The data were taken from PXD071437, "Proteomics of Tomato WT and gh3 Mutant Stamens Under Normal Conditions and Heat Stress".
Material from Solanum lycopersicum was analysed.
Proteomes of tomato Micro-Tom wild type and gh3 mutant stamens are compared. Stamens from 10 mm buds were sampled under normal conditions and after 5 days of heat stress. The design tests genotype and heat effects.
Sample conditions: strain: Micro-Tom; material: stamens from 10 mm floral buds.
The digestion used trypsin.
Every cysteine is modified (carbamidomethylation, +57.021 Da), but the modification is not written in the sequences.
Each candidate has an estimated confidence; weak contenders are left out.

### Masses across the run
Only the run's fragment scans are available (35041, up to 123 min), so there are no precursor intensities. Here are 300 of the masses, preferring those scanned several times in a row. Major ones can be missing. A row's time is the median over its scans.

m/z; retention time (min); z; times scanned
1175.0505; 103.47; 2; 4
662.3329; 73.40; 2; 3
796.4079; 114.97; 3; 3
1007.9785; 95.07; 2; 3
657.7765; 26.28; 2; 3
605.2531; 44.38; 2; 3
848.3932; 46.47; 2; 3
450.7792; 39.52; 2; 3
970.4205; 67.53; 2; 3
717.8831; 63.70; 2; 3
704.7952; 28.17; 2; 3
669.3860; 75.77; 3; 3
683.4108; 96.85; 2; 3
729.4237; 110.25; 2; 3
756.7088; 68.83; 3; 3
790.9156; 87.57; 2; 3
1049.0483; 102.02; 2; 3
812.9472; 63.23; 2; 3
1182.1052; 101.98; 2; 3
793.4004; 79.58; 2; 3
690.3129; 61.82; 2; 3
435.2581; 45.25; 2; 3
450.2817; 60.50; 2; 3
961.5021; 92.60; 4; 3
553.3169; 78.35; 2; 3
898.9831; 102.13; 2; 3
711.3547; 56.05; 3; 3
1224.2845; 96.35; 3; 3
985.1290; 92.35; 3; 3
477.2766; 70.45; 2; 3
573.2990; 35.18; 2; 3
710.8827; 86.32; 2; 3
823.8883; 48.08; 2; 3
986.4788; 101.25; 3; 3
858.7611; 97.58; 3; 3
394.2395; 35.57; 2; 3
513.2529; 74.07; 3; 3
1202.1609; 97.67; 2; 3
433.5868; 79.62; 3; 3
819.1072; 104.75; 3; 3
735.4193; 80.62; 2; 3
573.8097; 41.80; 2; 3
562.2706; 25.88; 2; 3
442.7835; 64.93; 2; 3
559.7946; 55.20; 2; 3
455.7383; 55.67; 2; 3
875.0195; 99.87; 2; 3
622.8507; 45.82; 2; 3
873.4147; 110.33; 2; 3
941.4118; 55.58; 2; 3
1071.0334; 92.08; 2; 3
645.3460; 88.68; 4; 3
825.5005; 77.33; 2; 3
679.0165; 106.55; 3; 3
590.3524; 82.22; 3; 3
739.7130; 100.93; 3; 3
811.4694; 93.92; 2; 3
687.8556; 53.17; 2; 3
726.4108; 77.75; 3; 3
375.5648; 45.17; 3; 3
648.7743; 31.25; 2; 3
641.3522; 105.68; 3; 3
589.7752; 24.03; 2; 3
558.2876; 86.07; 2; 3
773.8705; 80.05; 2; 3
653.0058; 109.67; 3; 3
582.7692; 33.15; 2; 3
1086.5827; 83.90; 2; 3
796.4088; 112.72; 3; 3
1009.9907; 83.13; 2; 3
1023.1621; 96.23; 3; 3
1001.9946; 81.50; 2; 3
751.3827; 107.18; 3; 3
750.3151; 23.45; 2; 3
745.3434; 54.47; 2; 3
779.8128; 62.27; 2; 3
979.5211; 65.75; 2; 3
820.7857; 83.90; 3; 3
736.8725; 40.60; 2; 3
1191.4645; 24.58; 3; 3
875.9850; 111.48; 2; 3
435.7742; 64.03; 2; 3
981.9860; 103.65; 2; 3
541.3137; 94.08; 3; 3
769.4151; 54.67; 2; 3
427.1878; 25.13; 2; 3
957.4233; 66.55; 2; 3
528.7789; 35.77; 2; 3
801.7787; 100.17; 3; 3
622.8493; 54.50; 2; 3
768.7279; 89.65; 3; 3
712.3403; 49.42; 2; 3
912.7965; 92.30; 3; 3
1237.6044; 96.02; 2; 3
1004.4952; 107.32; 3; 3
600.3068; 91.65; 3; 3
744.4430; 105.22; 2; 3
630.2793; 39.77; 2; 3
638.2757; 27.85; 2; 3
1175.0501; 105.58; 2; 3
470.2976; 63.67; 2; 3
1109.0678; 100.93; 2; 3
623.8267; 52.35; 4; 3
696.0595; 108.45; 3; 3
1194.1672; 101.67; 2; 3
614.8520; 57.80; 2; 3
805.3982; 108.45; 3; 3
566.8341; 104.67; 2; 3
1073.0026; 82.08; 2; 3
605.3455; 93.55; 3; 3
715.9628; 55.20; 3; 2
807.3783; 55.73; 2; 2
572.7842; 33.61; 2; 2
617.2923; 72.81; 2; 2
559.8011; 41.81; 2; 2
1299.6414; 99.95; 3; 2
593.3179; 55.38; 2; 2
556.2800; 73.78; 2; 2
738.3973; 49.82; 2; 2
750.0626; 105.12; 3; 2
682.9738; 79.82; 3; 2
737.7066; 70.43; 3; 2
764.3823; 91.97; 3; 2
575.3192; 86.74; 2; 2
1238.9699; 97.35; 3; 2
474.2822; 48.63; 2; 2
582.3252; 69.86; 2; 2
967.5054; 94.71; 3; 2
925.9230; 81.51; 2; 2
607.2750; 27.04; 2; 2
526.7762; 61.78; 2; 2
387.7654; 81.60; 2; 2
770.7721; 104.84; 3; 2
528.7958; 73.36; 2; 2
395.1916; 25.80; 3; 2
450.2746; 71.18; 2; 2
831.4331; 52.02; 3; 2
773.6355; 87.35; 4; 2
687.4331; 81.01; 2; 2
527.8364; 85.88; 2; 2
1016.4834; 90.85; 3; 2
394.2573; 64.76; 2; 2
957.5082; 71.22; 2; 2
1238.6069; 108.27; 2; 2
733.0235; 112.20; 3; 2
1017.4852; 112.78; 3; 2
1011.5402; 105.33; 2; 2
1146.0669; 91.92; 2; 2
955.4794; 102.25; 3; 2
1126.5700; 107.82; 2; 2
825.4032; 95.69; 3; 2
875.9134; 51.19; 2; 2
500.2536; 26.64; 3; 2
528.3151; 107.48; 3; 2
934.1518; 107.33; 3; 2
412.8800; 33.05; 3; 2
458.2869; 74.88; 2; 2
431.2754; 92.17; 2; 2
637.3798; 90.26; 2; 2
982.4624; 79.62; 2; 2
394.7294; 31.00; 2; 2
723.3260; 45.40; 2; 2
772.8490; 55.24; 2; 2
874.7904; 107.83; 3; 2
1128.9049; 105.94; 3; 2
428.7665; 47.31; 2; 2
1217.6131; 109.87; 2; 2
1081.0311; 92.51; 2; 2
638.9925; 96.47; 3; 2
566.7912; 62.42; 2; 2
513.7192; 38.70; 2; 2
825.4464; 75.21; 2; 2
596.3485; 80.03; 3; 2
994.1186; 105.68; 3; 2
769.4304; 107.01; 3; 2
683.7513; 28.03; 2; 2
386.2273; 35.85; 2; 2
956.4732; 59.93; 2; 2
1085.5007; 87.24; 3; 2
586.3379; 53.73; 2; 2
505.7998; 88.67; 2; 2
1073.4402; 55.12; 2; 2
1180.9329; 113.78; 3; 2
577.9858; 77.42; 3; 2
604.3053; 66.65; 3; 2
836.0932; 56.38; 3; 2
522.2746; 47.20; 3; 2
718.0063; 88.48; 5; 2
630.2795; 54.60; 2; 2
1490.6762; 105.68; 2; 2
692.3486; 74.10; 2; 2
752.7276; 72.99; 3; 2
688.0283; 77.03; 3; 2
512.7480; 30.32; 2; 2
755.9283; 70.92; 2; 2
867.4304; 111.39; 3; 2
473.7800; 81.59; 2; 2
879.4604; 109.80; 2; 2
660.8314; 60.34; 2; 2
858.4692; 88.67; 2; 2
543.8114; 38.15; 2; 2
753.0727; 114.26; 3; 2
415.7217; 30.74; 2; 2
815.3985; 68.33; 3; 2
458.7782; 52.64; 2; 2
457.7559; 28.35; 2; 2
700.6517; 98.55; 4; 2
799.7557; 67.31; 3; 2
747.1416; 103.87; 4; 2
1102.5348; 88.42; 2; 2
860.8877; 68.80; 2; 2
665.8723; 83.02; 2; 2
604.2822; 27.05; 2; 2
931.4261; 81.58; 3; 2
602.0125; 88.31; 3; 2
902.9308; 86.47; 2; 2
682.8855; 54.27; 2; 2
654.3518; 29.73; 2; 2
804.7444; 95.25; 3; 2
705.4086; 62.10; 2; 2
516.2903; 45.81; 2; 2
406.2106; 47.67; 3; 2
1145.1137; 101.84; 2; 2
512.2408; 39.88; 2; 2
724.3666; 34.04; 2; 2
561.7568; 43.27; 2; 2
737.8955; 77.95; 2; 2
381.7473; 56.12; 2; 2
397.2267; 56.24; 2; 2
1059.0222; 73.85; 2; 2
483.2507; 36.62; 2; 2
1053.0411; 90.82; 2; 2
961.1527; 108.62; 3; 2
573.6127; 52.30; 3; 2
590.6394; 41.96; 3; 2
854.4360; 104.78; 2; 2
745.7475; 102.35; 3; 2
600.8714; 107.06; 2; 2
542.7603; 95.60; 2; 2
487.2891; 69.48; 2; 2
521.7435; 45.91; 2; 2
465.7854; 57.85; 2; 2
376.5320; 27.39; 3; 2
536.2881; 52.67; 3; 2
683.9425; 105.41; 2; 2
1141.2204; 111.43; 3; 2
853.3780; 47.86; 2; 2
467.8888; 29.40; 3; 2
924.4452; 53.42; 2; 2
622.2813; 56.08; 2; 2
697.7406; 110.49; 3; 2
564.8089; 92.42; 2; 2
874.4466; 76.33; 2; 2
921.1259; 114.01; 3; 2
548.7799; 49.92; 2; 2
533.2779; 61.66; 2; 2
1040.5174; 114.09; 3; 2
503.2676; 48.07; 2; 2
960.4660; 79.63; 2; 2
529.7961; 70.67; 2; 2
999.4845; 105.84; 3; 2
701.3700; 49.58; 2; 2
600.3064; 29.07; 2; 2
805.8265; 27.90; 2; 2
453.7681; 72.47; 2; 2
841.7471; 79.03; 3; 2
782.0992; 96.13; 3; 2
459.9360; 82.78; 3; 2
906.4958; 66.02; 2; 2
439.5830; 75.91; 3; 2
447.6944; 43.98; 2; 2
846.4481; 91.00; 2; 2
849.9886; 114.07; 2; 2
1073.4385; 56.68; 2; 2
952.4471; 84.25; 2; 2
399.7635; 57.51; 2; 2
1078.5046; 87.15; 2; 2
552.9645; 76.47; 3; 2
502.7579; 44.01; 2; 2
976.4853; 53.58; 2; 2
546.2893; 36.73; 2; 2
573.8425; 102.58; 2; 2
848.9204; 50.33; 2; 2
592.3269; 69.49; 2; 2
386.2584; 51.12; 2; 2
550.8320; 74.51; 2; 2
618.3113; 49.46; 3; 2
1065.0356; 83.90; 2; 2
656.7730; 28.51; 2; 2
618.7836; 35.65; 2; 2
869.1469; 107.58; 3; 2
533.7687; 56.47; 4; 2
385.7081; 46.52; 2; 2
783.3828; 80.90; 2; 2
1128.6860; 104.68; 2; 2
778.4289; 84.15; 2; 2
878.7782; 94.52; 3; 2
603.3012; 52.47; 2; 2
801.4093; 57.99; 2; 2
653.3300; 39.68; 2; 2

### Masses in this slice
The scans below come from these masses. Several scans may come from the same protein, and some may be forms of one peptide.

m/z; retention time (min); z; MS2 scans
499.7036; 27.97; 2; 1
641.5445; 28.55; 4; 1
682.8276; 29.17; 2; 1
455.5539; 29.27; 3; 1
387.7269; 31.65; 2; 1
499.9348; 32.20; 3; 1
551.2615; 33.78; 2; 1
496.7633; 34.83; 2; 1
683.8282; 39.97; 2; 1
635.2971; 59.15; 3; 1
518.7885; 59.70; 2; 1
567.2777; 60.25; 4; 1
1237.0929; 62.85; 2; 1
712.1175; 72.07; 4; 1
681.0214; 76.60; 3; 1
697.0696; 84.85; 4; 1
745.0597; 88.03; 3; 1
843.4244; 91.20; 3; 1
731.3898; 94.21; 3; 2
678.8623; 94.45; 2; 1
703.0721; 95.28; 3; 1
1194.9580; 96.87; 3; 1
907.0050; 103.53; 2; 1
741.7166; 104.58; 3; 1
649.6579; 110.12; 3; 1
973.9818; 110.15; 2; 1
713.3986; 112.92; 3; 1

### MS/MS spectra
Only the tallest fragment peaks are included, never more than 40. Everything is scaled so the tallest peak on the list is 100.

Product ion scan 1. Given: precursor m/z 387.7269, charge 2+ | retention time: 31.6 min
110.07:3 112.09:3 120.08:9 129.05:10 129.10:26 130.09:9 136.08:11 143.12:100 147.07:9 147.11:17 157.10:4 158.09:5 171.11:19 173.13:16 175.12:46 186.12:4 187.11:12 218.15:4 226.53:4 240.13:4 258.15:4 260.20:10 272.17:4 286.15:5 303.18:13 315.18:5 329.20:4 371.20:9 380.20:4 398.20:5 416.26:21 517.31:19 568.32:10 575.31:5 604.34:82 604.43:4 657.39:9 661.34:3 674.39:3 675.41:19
Peak annotations:
mz,ion
175.12,y1+ +R
303.18,y2+ +Q
416.26,y3+ +L
517.31,y4+ +T
604.34,y5+ +S
171.11,b2+ +GL
258.15,b3+ +S
158.09,y1-NH3+
286.15,y2-NH3+
240.13,b3-H2O+
143.12,a2+
112.09,R-NH3 immonium
Best match: GLSTLQR
Estimated confidence: high
Source protein: UspA domain-containing protein (LOC101264358, A0A3Q7HYR0)

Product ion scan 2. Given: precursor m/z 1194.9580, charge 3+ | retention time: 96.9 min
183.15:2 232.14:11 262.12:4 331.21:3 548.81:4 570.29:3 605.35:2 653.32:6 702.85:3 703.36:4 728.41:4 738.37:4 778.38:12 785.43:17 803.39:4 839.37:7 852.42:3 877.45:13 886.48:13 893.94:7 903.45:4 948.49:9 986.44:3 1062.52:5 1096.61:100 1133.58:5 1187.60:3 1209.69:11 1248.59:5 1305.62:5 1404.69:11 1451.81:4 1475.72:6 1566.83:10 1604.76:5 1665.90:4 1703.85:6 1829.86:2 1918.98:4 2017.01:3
Peak annotations:
mz,ion
232.14,y2+ +GR
331.21,y3+ +V
728.41,y7+
785.43,y8+ +G
886.48,y9+ +T
1096.61,y11+ +PL
548.81,y11++
1209.69,y12+ +I
605.35,y12++
1451.81,y14+ +NQ
1566.83,y15+ +D
1665.90,y16+ +V
778.38,b8+
877.45,b9+ +V
948.49,b10+ +A
1062.52,b11+ +N
1133.58,b12+ +A
1248.59,b13+ +D
1305.62,b14+ +G
653.32,b14++
1404.69,b15+ +V
702.85,b15++
1475.72,b16+ +A
738.37,b16++
1604.76,b17+ +E
1703.85,b18+ +V
852.42,b18++
2017.01,b21+ +TLV
1187.60,b24++ +DNQ
893.94,b19-H2O++
703.36,b15++ isotope
Best match: HAGDLGNIVANADGVAEVTLVDNQIPLTGPNSVVGR
Estimated confidence: high
Source protein: Superoxide dismutase [Cu-Zn], chloroplastic (SODCP.2, P14831)

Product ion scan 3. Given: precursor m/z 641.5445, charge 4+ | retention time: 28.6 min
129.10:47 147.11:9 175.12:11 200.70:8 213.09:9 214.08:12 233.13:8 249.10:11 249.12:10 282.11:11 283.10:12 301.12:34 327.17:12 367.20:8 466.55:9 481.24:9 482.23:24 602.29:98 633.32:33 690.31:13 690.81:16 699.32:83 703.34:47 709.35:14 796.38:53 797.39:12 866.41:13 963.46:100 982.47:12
Peak annotations:
mz,ion
147.11,y1+ +K
367.20,y3+ +YG
481.24,y4+ +N
709.35,y6+ +DL
796.38,y7+ +S
129.10,b2++ +KK
699.32,b12++
466.55,b12+++
690.31,b12-H2O++
690.81,b12-NH3++
Best match: KKEQQSEHEASDPDSASDLNYGK
Estimated confidence: fairly high
Source protein: TPR repeat-containing thioredoxin TDX (LOC101266708, A0A3Q7FTZ8)

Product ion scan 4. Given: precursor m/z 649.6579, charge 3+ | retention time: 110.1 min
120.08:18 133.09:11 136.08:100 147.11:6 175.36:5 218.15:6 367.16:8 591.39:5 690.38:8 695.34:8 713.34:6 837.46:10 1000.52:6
Peak annotations:
mz,ion
147.11,y1+ +K
218.15,y2+ +A
690.38,y6+
837.46,y7+ +F
1000.52,y8+ +Y
713.34,b7+
695.34,b7-H2O+
120.08,F immonium
136.08,Y immonium
Best match: QTVPDATYAYFMDLLAK
Estimated confidence: fairly high
Source protein: PCI domain-containing protein (A0A3Q7HUN1)

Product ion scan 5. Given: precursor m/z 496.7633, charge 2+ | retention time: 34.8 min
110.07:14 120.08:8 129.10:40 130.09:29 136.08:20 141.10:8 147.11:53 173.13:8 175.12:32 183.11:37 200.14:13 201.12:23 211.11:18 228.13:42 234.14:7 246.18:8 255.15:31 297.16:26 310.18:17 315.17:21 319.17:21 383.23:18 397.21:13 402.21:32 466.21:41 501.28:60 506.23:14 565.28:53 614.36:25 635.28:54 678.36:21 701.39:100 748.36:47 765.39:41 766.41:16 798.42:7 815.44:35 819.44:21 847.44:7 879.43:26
Peak annotations:
mz,ion
175.12,y1+ +R
319.17,y3+ +GS
466.21,y4+ +M[+15.9949]
565.28,y5+ +V
678.36,y6+ +L
765.39,y7+ +S
879.43,y8+ +N
228.13,b2+ +LN
315.17,b3+ +S
402.21,y4-CH4SO+
501.28,y5-CH4SO+
614.36,y6-CH4SO+
701.39,y7-CH4SO+
748.36,y7-NH3+
815.44,y8-CH4SO+
211.11,b2-NH3+
297.16,b3-H2O+
200.14,a2+
Best match: LNSLVM[+15.9949]GSR
Estimated confidence: high
Source protein: UspA domain-containing protein (LOC101264358, A0A3Q7HYR0)

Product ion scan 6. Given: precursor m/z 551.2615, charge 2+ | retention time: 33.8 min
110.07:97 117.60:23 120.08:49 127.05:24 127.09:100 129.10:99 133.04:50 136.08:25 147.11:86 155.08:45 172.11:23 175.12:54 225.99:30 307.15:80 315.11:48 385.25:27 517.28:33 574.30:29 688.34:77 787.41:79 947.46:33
Peak annotations:
mz,ion
147.11,y1+ +K
307.15,y2+ +C
517.28,y4+ +PI
574.30,y5+ +G
688.34,y6+ +N
787.41,y7+ +V
947.46,y8+ +C
155.08,b2+ +GP
315.11,b3+ +C
129.10,y1-H2O+
127.09,a2+
133.04,C(cam) immonium
Best match: GPCVNGPICK
Estimated confidence: high
Source protein: Wound/stress protein (LOC543932, Q672Q3)

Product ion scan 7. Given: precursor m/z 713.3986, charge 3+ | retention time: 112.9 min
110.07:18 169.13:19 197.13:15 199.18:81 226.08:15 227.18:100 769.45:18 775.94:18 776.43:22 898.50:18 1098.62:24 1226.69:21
Peak annotations:
mz,ion
769.45,y7+
898.50,y8+ +E
1098.62,y10+ +SL
1226.69,y11+ +Q
775.94,y14++ +PVQ
227.18,b2+ +LL
199.18,a2+
169.13,int PV-CO
197.13,int PV
110.07,H immonium
Best match: LLVFDPVQQSLESVVSHLK
Estimated confidence: fairly high
Source protein: histone acetyltransferase (LOC101261878, A0A3Q7F0W5)

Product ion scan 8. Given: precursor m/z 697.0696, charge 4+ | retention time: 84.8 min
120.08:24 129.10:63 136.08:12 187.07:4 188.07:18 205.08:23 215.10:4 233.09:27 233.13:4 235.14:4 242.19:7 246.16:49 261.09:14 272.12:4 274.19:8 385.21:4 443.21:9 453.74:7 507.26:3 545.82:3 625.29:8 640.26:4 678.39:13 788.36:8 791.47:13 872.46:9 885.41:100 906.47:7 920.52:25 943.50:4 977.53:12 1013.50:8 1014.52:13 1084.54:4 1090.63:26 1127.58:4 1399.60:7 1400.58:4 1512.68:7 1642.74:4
Peak annotations:
mz,ion
246.16,y2+ +AR
625.29,y5+ +YTD
788.36,y6+ +Y
885.41,y7+ +P
443.21,y7++
1013.50,y8+ +K
507.26,y8++
261.09,b2+ +ME
233.09,a2+
187.07,int DA
242.19,int LK
640.26,int PYYTD
120.08,F immonium
136.08,Y immonium
Best match: MEDQDAFERDFFQLKPYYTDAR
Estimated confidence: fairly high
Source protein: PCI domain-containing protein (A0A3Q7HUN1)
Another precursor seems to contribute: VNHTLLLELGVDA/2 at m/z 697.39, with y2+ 205.08, b6+ 678.39, b7+ 791.47, b8+ 920.52, b10+ 1090.63

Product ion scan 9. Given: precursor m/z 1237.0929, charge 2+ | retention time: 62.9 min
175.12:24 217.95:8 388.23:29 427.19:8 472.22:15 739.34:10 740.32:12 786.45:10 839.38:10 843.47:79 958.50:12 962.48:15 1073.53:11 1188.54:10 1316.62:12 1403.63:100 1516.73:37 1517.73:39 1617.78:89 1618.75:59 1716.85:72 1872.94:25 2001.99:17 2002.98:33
Peak annotations:
mz,ion
175.12,y1+ +R
388.23,y3+ +NV
786.45,y7+
843.47,y8+ +G
958.50,y9+ +D
1073.53,y10+ +D
1188.54,y11+ +D
1316.62,y12+ +Q
1516.73,y14+ +LS
1617.78,y15+ +T
1716.85,y16+ +V
1872.94,y18+ +GV
2001.99,y19+ +E
472.22,b5+
739.34,b8-H2O+
740.32,b8-NH3+
1517.73,y14+ isotope
Best match: GNSNVEGVVTLSQDDDGPTTVNVR
Estimated confidence: high
Source protein: Superoxide dismutase [Cu-Zn], chloroplastic (SODCP.2, P14831)

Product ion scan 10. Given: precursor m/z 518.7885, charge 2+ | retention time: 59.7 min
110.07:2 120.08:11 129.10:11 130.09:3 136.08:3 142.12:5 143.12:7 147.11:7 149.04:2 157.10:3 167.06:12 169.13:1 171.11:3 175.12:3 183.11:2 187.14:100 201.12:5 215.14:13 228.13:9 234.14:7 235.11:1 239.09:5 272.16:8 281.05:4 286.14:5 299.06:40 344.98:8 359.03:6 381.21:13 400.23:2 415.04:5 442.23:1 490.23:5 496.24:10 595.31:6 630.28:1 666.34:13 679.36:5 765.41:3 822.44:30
Peak annotations:
mz,ion
147.11,y1+ +K
234.14,y2+ +S
381.21,y3+ +F
496.24,y4+ +D
595.31,y5+ +V
666.34,y6+ +A
765.41,y7+ +V
822.44,y8+ +G
215.14,b2+ +TI
272.16,b3+ +G
129.10,y1-H2O+
130.09,y1-NH3+
187.14,a2+
143.12,int IG-CO
157.10,int GV
171.11,int IG
228.13,int GVA
235.11,int FS
286.14,int AVD
120.08,F immonium
Best match: TIGVAVDFSK
Estimated confidence: high
Source protein: UspA domain-containing protein (LOC101264358, A0A3Q7HYR0)

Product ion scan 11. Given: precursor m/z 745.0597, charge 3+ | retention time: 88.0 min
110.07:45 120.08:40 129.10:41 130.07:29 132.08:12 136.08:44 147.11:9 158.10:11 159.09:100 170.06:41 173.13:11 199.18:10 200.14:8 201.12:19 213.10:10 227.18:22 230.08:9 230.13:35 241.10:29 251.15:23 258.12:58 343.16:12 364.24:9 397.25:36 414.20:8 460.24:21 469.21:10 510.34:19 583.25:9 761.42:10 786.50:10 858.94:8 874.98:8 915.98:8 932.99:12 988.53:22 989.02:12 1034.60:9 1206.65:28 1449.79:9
Peak annotations:
mz,ion
147.11,y1+ +K
397.25,y3+ +HI
510.34,y4+ +I
786.50,y6+ +YI
1034.60,y8+ +TF
1206.65,y10+ +GD
1449.79,y12+ +DK
988.53,y17++
258.12,b2+ +WA
129.10,y1-H2O+
583.25,b5-NH3+
230.13,a2+
199.18,int II-CO
227.18,int II
230.08,int DN
251.15,int IH
343.16,int IDN
414.20,int AIDN
110.07,H immonium
120.08,F immonium
136.08,Y immonium
159.09,W immonium
Best match: WAIDNLADKGDTFYIIHIK
Estimated confidence: fairly high
Source protein: UspA domain-containing protein (LOC101264358, A0A3Q7HYR0)

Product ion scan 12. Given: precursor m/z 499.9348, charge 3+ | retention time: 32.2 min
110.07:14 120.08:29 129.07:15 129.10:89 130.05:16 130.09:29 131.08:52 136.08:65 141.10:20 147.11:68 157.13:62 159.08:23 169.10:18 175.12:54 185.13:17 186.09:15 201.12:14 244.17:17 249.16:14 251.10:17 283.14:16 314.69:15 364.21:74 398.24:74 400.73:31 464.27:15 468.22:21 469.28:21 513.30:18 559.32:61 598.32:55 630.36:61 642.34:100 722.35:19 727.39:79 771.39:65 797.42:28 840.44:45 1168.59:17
Peak annotations:
mz,ion
147.11,y1+ +K
559.32,y5+
630.36,y6+ +A
364.21,y7++ +P
513.30,b5+
642.34,b6+ +E
771.39,b7+ +E
129.10,y1-H2O+
130.09,y1-NH3+
283.14,int PAN
Best match: KPLSSEEPANANIK
Estimated confidence: fairly high
Source protein: Ras-related protein RABA2a (LOC101263852, A0A3Q7EQ24)

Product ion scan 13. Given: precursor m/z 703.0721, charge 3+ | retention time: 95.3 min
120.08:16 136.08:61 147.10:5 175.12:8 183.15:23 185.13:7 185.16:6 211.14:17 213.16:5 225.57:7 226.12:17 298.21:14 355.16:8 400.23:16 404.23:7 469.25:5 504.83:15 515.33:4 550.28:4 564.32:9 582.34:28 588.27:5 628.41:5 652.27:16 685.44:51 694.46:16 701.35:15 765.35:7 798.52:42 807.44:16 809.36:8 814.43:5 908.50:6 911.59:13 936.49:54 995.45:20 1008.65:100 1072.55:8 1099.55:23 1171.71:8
Peak annotations:
mz,ion
175.12,y1+ +R
515.33,y4+ +NLL
628.41,y5+ +L
685.44,y6+ +G
798.52,y7+ +L
911.59,y8+ +I
1008.65,y9+ +P
504.83,y9++
1171.71,y10+ +Y
582.34,b6+
807.44,b8+ +PQ
404.23,b8++
936.49,b9+ +E
1099.55,b10+ +Y
550.28,b10++
564.32,b6-H2O+
183.15,int LP-CO
211.14,int LP
226.12,int PQ
355.16,int PQE
136.08,Y immonium
Best match: GRLPASPQEYPILGLNLLR
Estimated confidence: high
Source protein: PCI domain-containing protein (A0A3Q7HUN1)

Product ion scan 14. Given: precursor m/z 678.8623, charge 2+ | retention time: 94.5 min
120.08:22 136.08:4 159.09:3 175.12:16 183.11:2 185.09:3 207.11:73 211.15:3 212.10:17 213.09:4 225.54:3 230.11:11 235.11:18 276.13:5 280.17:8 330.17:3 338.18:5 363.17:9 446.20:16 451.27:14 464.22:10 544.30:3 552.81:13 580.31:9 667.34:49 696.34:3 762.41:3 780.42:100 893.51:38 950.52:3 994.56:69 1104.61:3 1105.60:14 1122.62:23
Peak annotations:
mz,ion
175.12,y1+ +R
338.18,y2+ +Y
451.27,y3+ +I
580.31,y4+ +E
667.34,y5+ +S
780.42,y6+ +L
893.51,y7+ +I
994.56,y8+ +T
1122.62,y9+ +Q
235.11,b2+ +SF
363.17,b3+ +Q
464.22,b4+ +T
762.41,y6-H2O+
1104.61,y9-H2O+
1105.60,y9-NH3+
552.81,y9-H2O++
446.20,b4-H2O+
207.11,a2+
212.10,int QT-H2O
230.11,int QT
276.13,int FQ
330.17,int LSE
120.08,F immonium
136.08,Y immonium
Best match: SFQTILSEIYR
Estimated confidence: high
Source protein: Ras-related protein RABA2a (LOC101263852, A0A3Q7EQ24)

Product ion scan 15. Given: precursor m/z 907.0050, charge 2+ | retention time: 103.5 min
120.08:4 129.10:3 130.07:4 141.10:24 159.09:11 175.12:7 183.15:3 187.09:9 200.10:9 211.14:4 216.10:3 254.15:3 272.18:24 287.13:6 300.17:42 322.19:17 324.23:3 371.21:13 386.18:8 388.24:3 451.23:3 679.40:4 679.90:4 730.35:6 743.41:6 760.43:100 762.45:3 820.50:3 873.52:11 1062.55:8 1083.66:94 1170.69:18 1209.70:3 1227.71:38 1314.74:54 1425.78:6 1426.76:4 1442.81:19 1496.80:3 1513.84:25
Peak annotations:
mz,ion
175.12,y1+ +R
322.19,y2+ +F
451.23,y3+ +E
760.43,y6+ +PLV
873.52,y7+ +I
1083.66,y9+ +PL
1170.69,y10+ +S
1227.71,y11+ +G
1314.74,y12+ +S
1442.81,y13+ +Q
1513.84,y14+ +A
300.17,b2+ +LW
371.21,b3+ +A
730.35,b7+
743.41,y6-NH3+
1209.70,y11-H2O+
1425.78,y13-NH3+
1496.80,y14-NH3+
272.18,a2+
183.15,int PL-CO
200.10,int AQ
211.14,int PL
216.10,int QS
287.13,int AQS
324.23,int PLI
386.18,int WAQ
120.08,F immonium
159.09,W immonium
Best match: LWAQSGSPLIPLVEFR
Estimated confidence: high
Source protein: UspA domain-containing protein (LOC101264358, A0A3Q7HYR0)

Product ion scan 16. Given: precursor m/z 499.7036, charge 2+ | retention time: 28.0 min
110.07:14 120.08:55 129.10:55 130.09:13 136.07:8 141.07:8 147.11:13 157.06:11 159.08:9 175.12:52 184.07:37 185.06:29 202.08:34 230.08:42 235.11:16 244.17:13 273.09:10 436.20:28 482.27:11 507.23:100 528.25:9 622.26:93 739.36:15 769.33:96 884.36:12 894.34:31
Peak annotations:
mz,ion
175.12,y1+ +R
436.20,y3+ +CT
507.23,y4+ +A
622.26,y5+ +D
769.33,y6+ +F
884.36,y7+ +D
230.08,b2+ +ND
202.08,a2+
120.08,F immonium
Best match: NDFDACTR
Estimated confidence: high
Source protein: PCI domain-containing protein (A0A3Q7HUN1)

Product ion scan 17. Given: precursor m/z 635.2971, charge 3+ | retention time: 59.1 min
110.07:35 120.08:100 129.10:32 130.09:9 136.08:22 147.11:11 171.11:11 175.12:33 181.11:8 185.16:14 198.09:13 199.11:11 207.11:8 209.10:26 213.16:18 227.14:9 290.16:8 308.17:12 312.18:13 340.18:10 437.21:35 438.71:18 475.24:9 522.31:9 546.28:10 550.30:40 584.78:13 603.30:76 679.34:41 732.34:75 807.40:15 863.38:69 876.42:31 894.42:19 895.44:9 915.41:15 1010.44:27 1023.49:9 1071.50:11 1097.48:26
Peak annotations:
mz,ion
175.12,y1+ +R
312.18,y2+ +H
475.24,y3+ +Y
546.28,y4+ +A
603.30,y5+ +G
732.34,y6+ +E
863.38,y7+ +M
1010.44,y8+ +F
1097.48,y9+ +S
209.10,b2+ +HA
308.17,b3+ +V
437.21,b4+ +E
550.30,b5+ +L
679.34,b6+ +E
340.18,b6++
807.40,b7+ +Q
894.42,b8+ +S
290.16,b3-H2O+
876.42,b8-H2O+
438.71,b8-H2O++
1023.49,b9-H2O+
181.11,a2+
522.31,a5+
171.11,int AV
110.07,H immonium
120.08,F immonium
136.08,Y immonium
Best match: HAVELEQSFMEGAYHR
Estimated confidence: high
Source protein: PCI domain-containing protein (A0A3Q7HUN1)

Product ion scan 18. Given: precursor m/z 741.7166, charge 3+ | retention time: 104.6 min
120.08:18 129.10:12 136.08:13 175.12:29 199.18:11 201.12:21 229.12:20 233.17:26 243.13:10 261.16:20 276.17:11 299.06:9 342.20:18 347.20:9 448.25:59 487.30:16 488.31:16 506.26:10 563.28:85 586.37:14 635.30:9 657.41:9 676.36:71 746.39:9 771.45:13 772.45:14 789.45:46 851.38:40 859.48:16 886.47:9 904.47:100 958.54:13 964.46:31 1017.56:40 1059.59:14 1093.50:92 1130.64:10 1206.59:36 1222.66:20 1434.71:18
Peak annotations:
mz,ion
175.12,y1+ +R
276.17,y2+ +T
347.20,y3+ +A
448.25,y4+ +T
563.28,y5+ +D
676.36,y6+ +L
789.45,y7+ +L
904.47,y8+ +D
1017.56,y9+ +L
1130.64,y10+ +L
506.26,b4+
635.30,b5+ +E
851.38,b7+ +TD
964.46,b8+ +I
1093.50,b9+ +E
1206.59,b10+ +L
1434.71,b12+ +LD
886.47,y8-H2O+
201.12,int VE-CO
229.12,int VE
243.13,int IE
342.20,int LLD
136.08,Y immonium
Best match: KYDVETDIELLDLLDTATR
Estimated confidence: high
Source protein: UspA domain-containing protein (LOC101264358, A0A3Q7HYR0)
Another precursor seems to contribute: IFYTVLEEVLEK/2 at m/z 741.91, with b2+ 261.16, y4+ 488.31, y6+ 746.39, y7+ 859.48, y8+ 958.54, y9+ 1059.59, y10+ 1222.66

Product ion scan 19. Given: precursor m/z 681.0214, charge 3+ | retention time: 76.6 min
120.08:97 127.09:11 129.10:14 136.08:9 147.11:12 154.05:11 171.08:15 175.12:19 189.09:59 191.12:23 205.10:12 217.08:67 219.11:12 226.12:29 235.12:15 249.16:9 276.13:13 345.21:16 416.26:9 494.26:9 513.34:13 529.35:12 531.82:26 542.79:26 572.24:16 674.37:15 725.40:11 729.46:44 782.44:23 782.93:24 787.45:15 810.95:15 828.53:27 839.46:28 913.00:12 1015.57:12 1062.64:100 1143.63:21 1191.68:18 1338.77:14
Peak annotations:
mz,ion
175.12,y1+ +R
416.26,y4+ +GAI
529.35,y5+ +I
729.46,y7+ +TV
828.53,y8+ +V
1062.64,y10+ +PH
531.82,y10++
1191.68,y11+ +E
1338.77,y12+ +F
782.44,y14++ +PQ
810.95,y15++ +G
839.46,y16++ +G
913.00,y17++ +F
217.08,b2+ +SE
725.40,y13-NH3++
189.09,a2+
205.10,int FG
226.12,int PQ
276.13,int QF
120.08,F immonium
782.93,y14++ isotope
Best match: SEFGGPQFEPHVTVIGAIR
Estimated confidence: high
Source protein: Cyclic phosphodiesterase (LOC101264483, A0A3Q7F327)

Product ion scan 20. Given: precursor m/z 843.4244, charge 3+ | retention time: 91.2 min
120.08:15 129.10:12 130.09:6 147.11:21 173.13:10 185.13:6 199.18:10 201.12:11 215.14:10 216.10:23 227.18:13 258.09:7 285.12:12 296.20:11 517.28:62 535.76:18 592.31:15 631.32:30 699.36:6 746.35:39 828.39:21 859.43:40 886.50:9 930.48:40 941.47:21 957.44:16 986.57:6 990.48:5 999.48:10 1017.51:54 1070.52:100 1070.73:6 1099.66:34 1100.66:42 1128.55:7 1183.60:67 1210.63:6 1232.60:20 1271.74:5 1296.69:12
Peak annotations:
mz,ion
147.11,y1+ +K
517.28,y4+ +PCI
631.32,y5+ +N
746.35,y6+ +D
859.43,y7+ +L
930.48,y8+ +A
1017.51,y9+ +S
1232.60,y11+ +SQ
185.13,b2+ +IA
699.36,b6+
828.39,b7+ +E
941.47,b8+ +L
1070.52,b9+ +E
535.76,b9++
1183.60,b10+ +L
592.31,b10++
1296.69,b11+ +L
129.10,y1-H2O+
130.09,y1-NH3+
173.13,int LS-CO
199.18,int LL-CO
201.12,int LS
216.10,int SQ
227.18,int LL
258.09,int PC
120.08,F immonium
Best match: IAEFHTELELLSQSALDNPCIK
Estimated confidence: high
Source protein: PCI domain-containing protein (A0A3Q7HUN1)

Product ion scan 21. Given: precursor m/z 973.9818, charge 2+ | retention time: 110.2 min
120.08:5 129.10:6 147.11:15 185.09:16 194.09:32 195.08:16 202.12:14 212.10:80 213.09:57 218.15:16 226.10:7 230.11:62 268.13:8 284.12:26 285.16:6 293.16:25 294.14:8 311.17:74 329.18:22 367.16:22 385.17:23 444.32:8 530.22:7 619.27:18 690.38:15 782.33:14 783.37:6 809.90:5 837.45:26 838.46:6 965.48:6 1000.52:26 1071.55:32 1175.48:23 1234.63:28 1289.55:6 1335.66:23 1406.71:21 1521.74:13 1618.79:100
Same neutral mass as scan 4, at another charge and at about the same time. The peaks in common include scan 4's y1+, y2+, y6+, y7+ and y8+.
Peak annotations:
mz,ion
147.11,y1+ +K
218.15,y2+ +A
444.32,y4+ +LL
690.38,y6+ +MD
837.45,y7+ +F
1000.52,y8+ +Y
1071.55,y9+ +A
1234.63,y10+ +Y
1335.66,y11+ +T
1406.71,y12+ +A
1521.74,y13+ +D
1618.79,y14+ +P
809.90,y14++
230.11,b2+ +QT
329.18,b3+ +V
129.10,y1-H2O+
212.10,b2-H2O+
213.09,b2-NH3+
311.17,b3-H2O+
202.12,a2+
965.48,precursor-NH3++
284.12,int PDA
385.17,int PDAT
619.27,int PDATYA
120.08,F immonium
Best match: QTVPDATYAYFMDLLAK
Estimated confidence: high
Source protein: PCI domain-containing protein (A0A3Q7HUN1)

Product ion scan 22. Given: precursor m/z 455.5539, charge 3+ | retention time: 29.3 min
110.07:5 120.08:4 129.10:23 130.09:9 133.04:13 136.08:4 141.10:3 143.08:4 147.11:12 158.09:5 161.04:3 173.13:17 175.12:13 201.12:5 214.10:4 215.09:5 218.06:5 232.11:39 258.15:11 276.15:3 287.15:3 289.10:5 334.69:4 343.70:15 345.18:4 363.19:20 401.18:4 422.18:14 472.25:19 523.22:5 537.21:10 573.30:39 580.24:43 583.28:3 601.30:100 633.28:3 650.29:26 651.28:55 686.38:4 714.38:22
Peak annotations:
mz,ion
147.11,y1+ +K
276.15,y2+ +E
363.19,y3+ +S
523.22,y4+ +C
580.24,y5+ +G
651.28,y6+ +A
201.12,b2+ +TV
472.25,b4+ +RD
601.30,b5+ +E
714.38,b6+ +I
129.10,y1-H2O+
130.09,y1-NH3+
258.15,y2-H2O+
345.18,y3-H2O+
633.28,y6-H2O+
583.28,b5-H2O+
173.13,a2+
573.30,a5+
686.38,a6+
218.06,int GC
289.10,int AGC
401.18,int RDE
133.04,C(cam) immonium
Best match: TVRDEIAGCSEK
Estimated confidence: high
Source protein: PCI domain-containing protein (A0A3Q7HUN1)

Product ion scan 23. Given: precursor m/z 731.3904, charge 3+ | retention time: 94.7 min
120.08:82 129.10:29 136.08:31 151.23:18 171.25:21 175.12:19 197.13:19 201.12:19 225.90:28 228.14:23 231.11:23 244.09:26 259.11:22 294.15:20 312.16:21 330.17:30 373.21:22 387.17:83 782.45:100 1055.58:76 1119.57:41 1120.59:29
Peak annotations: nothing assigned
Best match: no reliable match

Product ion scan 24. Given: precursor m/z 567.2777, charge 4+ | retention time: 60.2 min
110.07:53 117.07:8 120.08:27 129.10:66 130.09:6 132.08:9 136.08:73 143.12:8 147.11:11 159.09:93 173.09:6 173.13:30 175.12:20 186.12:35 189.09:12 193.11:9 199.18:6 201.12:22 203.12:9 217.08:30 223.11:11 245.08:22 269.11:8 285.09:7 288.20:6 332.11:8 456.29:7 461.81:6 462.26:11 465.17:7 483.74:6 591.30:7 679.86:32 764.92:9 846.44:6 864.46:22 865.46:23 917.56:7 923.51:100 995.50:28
Peak annotations:
mz,ion
175.12,y1+ +R
288.20,y2+ +I
923.51,y8+
462.26,y8++
679.86,y12++
764.92,y14++ +GI
117.07,a2+
173.13,int IS-CO
186.12,int GK
189.09,int TS
201.12,int IS
217.08,int DE-CO
245.08,int DE
465.17,int DEYG
110.07,H immonium
136.08,Y immonium
159.09,W immonium
Best match: SGWDEYGISYGKPTSNVHIR
Estimated confidence: fairly high
Source protein: Pectate lyase superfamily protein domain-containing protein (LOC101264974, A0A3Q7J1M8)

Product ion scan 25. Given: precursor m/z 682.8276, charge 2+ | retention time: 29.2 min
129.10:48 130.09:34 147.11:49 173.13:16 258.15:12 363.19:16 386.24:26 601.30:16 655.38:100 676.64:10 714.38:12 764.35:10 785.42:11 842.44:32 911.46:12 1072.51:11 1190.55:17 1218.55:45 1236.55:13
Same neutral mass as scan 22, at another charge and at about the same time. Shared peaks include scan 22's b5+, b6+, y1+ and y3+.
Peak annotations:
mz,ion
147.11,y1+ +K
363.19,y3+ +SE
764.35,y7+
601.30,b5+
714.38,b6+ +I
785.42,b7+ +A
842.44,b8+ +G
1218.55,b11+ +CSE
129.10,y1-H2O+
130.09,y1-NH3+
258.15,y2-H2O+
173.13,a2+
1190.55,a11+
Best match: TVRDEIAGCSEK
Estimated confidence: high
Source protein: PCI domain-containing protein (A0A3Q7HUN1)

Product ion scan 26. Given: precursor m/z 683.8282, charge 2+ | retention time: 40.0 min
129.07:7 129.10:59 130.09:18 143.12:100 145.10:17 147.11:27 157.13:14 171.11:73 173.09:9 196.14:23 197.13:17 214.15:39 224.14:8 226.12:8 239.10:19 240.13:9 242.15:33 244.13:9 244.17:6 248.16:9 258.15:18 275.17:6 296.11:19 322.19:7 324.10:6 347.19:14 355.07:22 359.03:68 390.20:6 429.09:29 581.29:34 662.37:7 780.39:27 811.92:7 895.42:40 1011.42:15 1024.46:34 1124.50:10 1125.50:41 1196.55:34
Peak annotations:
mz,ion
147.11,y1+ +K
347.19,y3+ +AE
581.29,y5+ +SF
780.39,y7+ +AQ
895.42,y8+ +D
1024.46,y9+ +E
1125.50,y10+ +T
1196.55,y11+ +A
171.11,b2+ +AV
242.15,b3+ +A
129.10,y1-H2O+
130.09,y1-NH3+
258.15,y2-H2O+
224.14,b3-H2O+
143.12,a2+
214.15,a3+
145.10,int AT-CO
173.09,int AT
Best match: AVATEDAQSFAEK
Estimated confidence: high
Source protein: Ras-related protein RABA2a (LOC101263852, A0A3Q7EQ24)

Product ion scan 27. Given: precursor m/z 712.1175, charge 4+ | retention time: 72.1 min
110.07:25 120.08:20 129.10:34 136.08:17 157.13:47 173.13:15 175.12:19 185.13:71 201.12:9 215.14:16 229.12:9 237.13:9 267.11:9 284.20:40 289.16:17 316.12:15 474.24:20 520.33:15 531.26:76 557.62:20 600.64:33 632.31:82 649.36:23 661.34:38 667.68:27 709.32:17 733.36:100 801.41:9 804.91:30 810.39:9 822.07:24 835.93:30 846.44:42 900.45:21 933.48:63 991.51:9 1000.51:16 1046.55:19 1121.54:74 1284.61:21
Peak annotations:
mz,ion
175.12,y1+ +R
289.16,y3+ +GG
474.24,y5+ +NA
531.26,y6+ +G
632.31,y7+ +T
733.36,y8+ +T
846.44,y9+ +L
933.48,y10+ +S
1046.55,y11+ +L
185.13,b2+ +AL
284.20,b3+ +V
520.33,b5+ +VH
649.36,b6+ +E
1121.54,b10+
835.93,b16++
557.62,b16+++
900.45,b17++ +E
600.64,b17+++
1000.51,b19++ +LS
991.51,b19-H2O++
157.13,a2+
173.13,int LS-CO
201.12,int LS
215.14,int LT
229.12,int DL
237.13,int VH
267.11,int HE
110.07,H immonium
Best match: ALVVHELEDDLGKGGHELSLTTGNAGGR
Estimated confidence: high
Source protein: Superoxide dismutase [Cu-Zn], chloroplastic (SODCP.2, P14831)

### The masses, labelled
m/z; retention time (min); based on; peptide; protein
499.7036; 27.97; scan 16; NDFDACTR; PCI domain-containing protein (A0A3Q7HUN1)
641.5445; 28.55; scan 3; KKEQQSEHEASDPDSASDLNYGK; TPR repeat-containing thioredoxin TDX (A0A3Q7FTZ8)
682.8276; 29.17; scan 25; TVRDEIAGCSEK; PCI domain-containing protein (A0A3Q7HUN1)
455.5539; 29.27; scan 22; TVRDEIAGCSEK; PCI domain-containing protein (A0A3Q7HUN1)
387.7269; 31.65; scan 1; GLSTLQR; UspA domain-containing protein (A0A3Q7HYR0)
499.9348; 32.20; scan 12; KPLSSEEPANANIK; Ras-related protein RABA2a (A0A3Q7EQ24)
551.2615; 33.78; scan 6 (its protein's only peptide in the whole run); GPCVNGPICK; Wound/stress protein (Q672Q3) (rests on one peptide)
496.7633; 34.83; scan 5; LNSLVM[+15.9949]GSR; UspA domain-containing protein (A0A3Q7HYR0)
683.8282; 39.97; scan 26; AVATEDAQSFAEK; Ras-related protein RABA2a (A0A3Q7EQ24)
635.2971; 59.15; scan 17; HAVELEQSFMEGAYHR; PCI domain-containing protein (A0A3Q7HUN1)
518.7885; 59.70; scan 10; TIGVAVDFSK; UspA domain-containing protein (A0A3Q7HYR0)
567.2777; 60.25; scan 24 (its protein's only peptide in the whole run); SGWDEYGISYGKPTSNVHIR; Pectate lyase superfamily protein domain-containing protein (A0A3Q7J1M8) (rests on one peptide)
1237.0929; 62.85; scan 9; GNSNVEGVVTLSQDDDGPTTVNVR; SODCP.2
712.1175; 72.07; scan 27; ALVVHELEDDLGKGGHELSLTTGNAGGR; SODCP.2
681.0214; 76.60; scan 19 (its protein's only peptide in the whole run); SEFGGPQFEPHVTVIGAIR; Cyclic phosphodiesterase (A0A3Q7F327) (rests on one peptide)
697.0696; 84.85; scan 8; MEDQDAFERDFFQLKPYYTDAR; PCI domain-containing protein (A0A3Q7HUN1)
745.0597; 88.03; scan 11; WAIDNLADKGDTFYIIHIK; UspA domain-containing protein (A0A3Q7HYR0)
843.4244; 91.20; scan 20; IAEFHTELELLSQSALDNPCIK; PCI domain-containing protein (A0A3Q7HUN1)
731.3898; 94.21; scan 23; unlabelled; -
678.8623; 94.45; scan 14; SFQTILSEIYR; Ras-related protein RABA2a (A0A3Q7EQ24)
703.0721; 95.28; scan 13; GRLPASPQEYPILGLNLLR; PCI domain-containing protein (A0A3Q7HUN1)
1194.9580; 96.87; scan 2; HAGDLGNIVANADGVAEVTLVDNQIPLTGPNSVVGR; SODCP.2
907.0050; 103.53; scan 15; LWAQSGSPLIPLVEFR; UspA domain-containing protein (A0A3Q7HYR0)
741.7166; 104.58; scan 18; KYDVETDIELLDLLDTATR; UspA domain-containing protein (A0A3Q7HYR0)
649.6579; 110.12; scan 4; QTVPDATYAYFMDLLAK; PCI domain-containing protein (A0A3Q7HUN1)
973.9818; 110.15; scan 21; QTVPDATYAYFMDLLAK; PCI domain-containing protein (A0A3Q7HUN1)
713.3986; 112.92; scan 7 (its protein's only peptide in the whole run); LLVFDPVQQSLESVVSHLK; histone acetyltransferase (A0A3Q7F0W5) (rests on one peptide)

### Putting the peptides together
- Scans 1, 5, 10, 11, 15 and 18: 6 peptides of UspA domain-containing protein (LOC101264358, A0A3Q7HYR0). These scans cover residues 6-15, 23-41, 52-67, 74-92 and 120-135 of its 164 residues.
- Scans 2, 9 and 27: 3 peptides of Superoxide dismutase [Cu-Zn], chloroplastic (SODCP.2, P14831). These scans cover residues 74-97 and 143-206 of its 217 residues.
- Scans 4, 8, 13, 16, 17, 20, 21, 22 and 25: 7 peptides of PCI domain-containing protein (A0A3Q7HUN1). These scans cover residues 22-29, 75-115, 122-159 and 165-193 of its 267 residues.
- Scans 12, 14 and 26: 3 peptides of Ras-related protein RABA2a (LOC101263852, A0A3Q7EQ24). These scans cover residues 134-146, 165-175 and 180-193 of its 214 residues.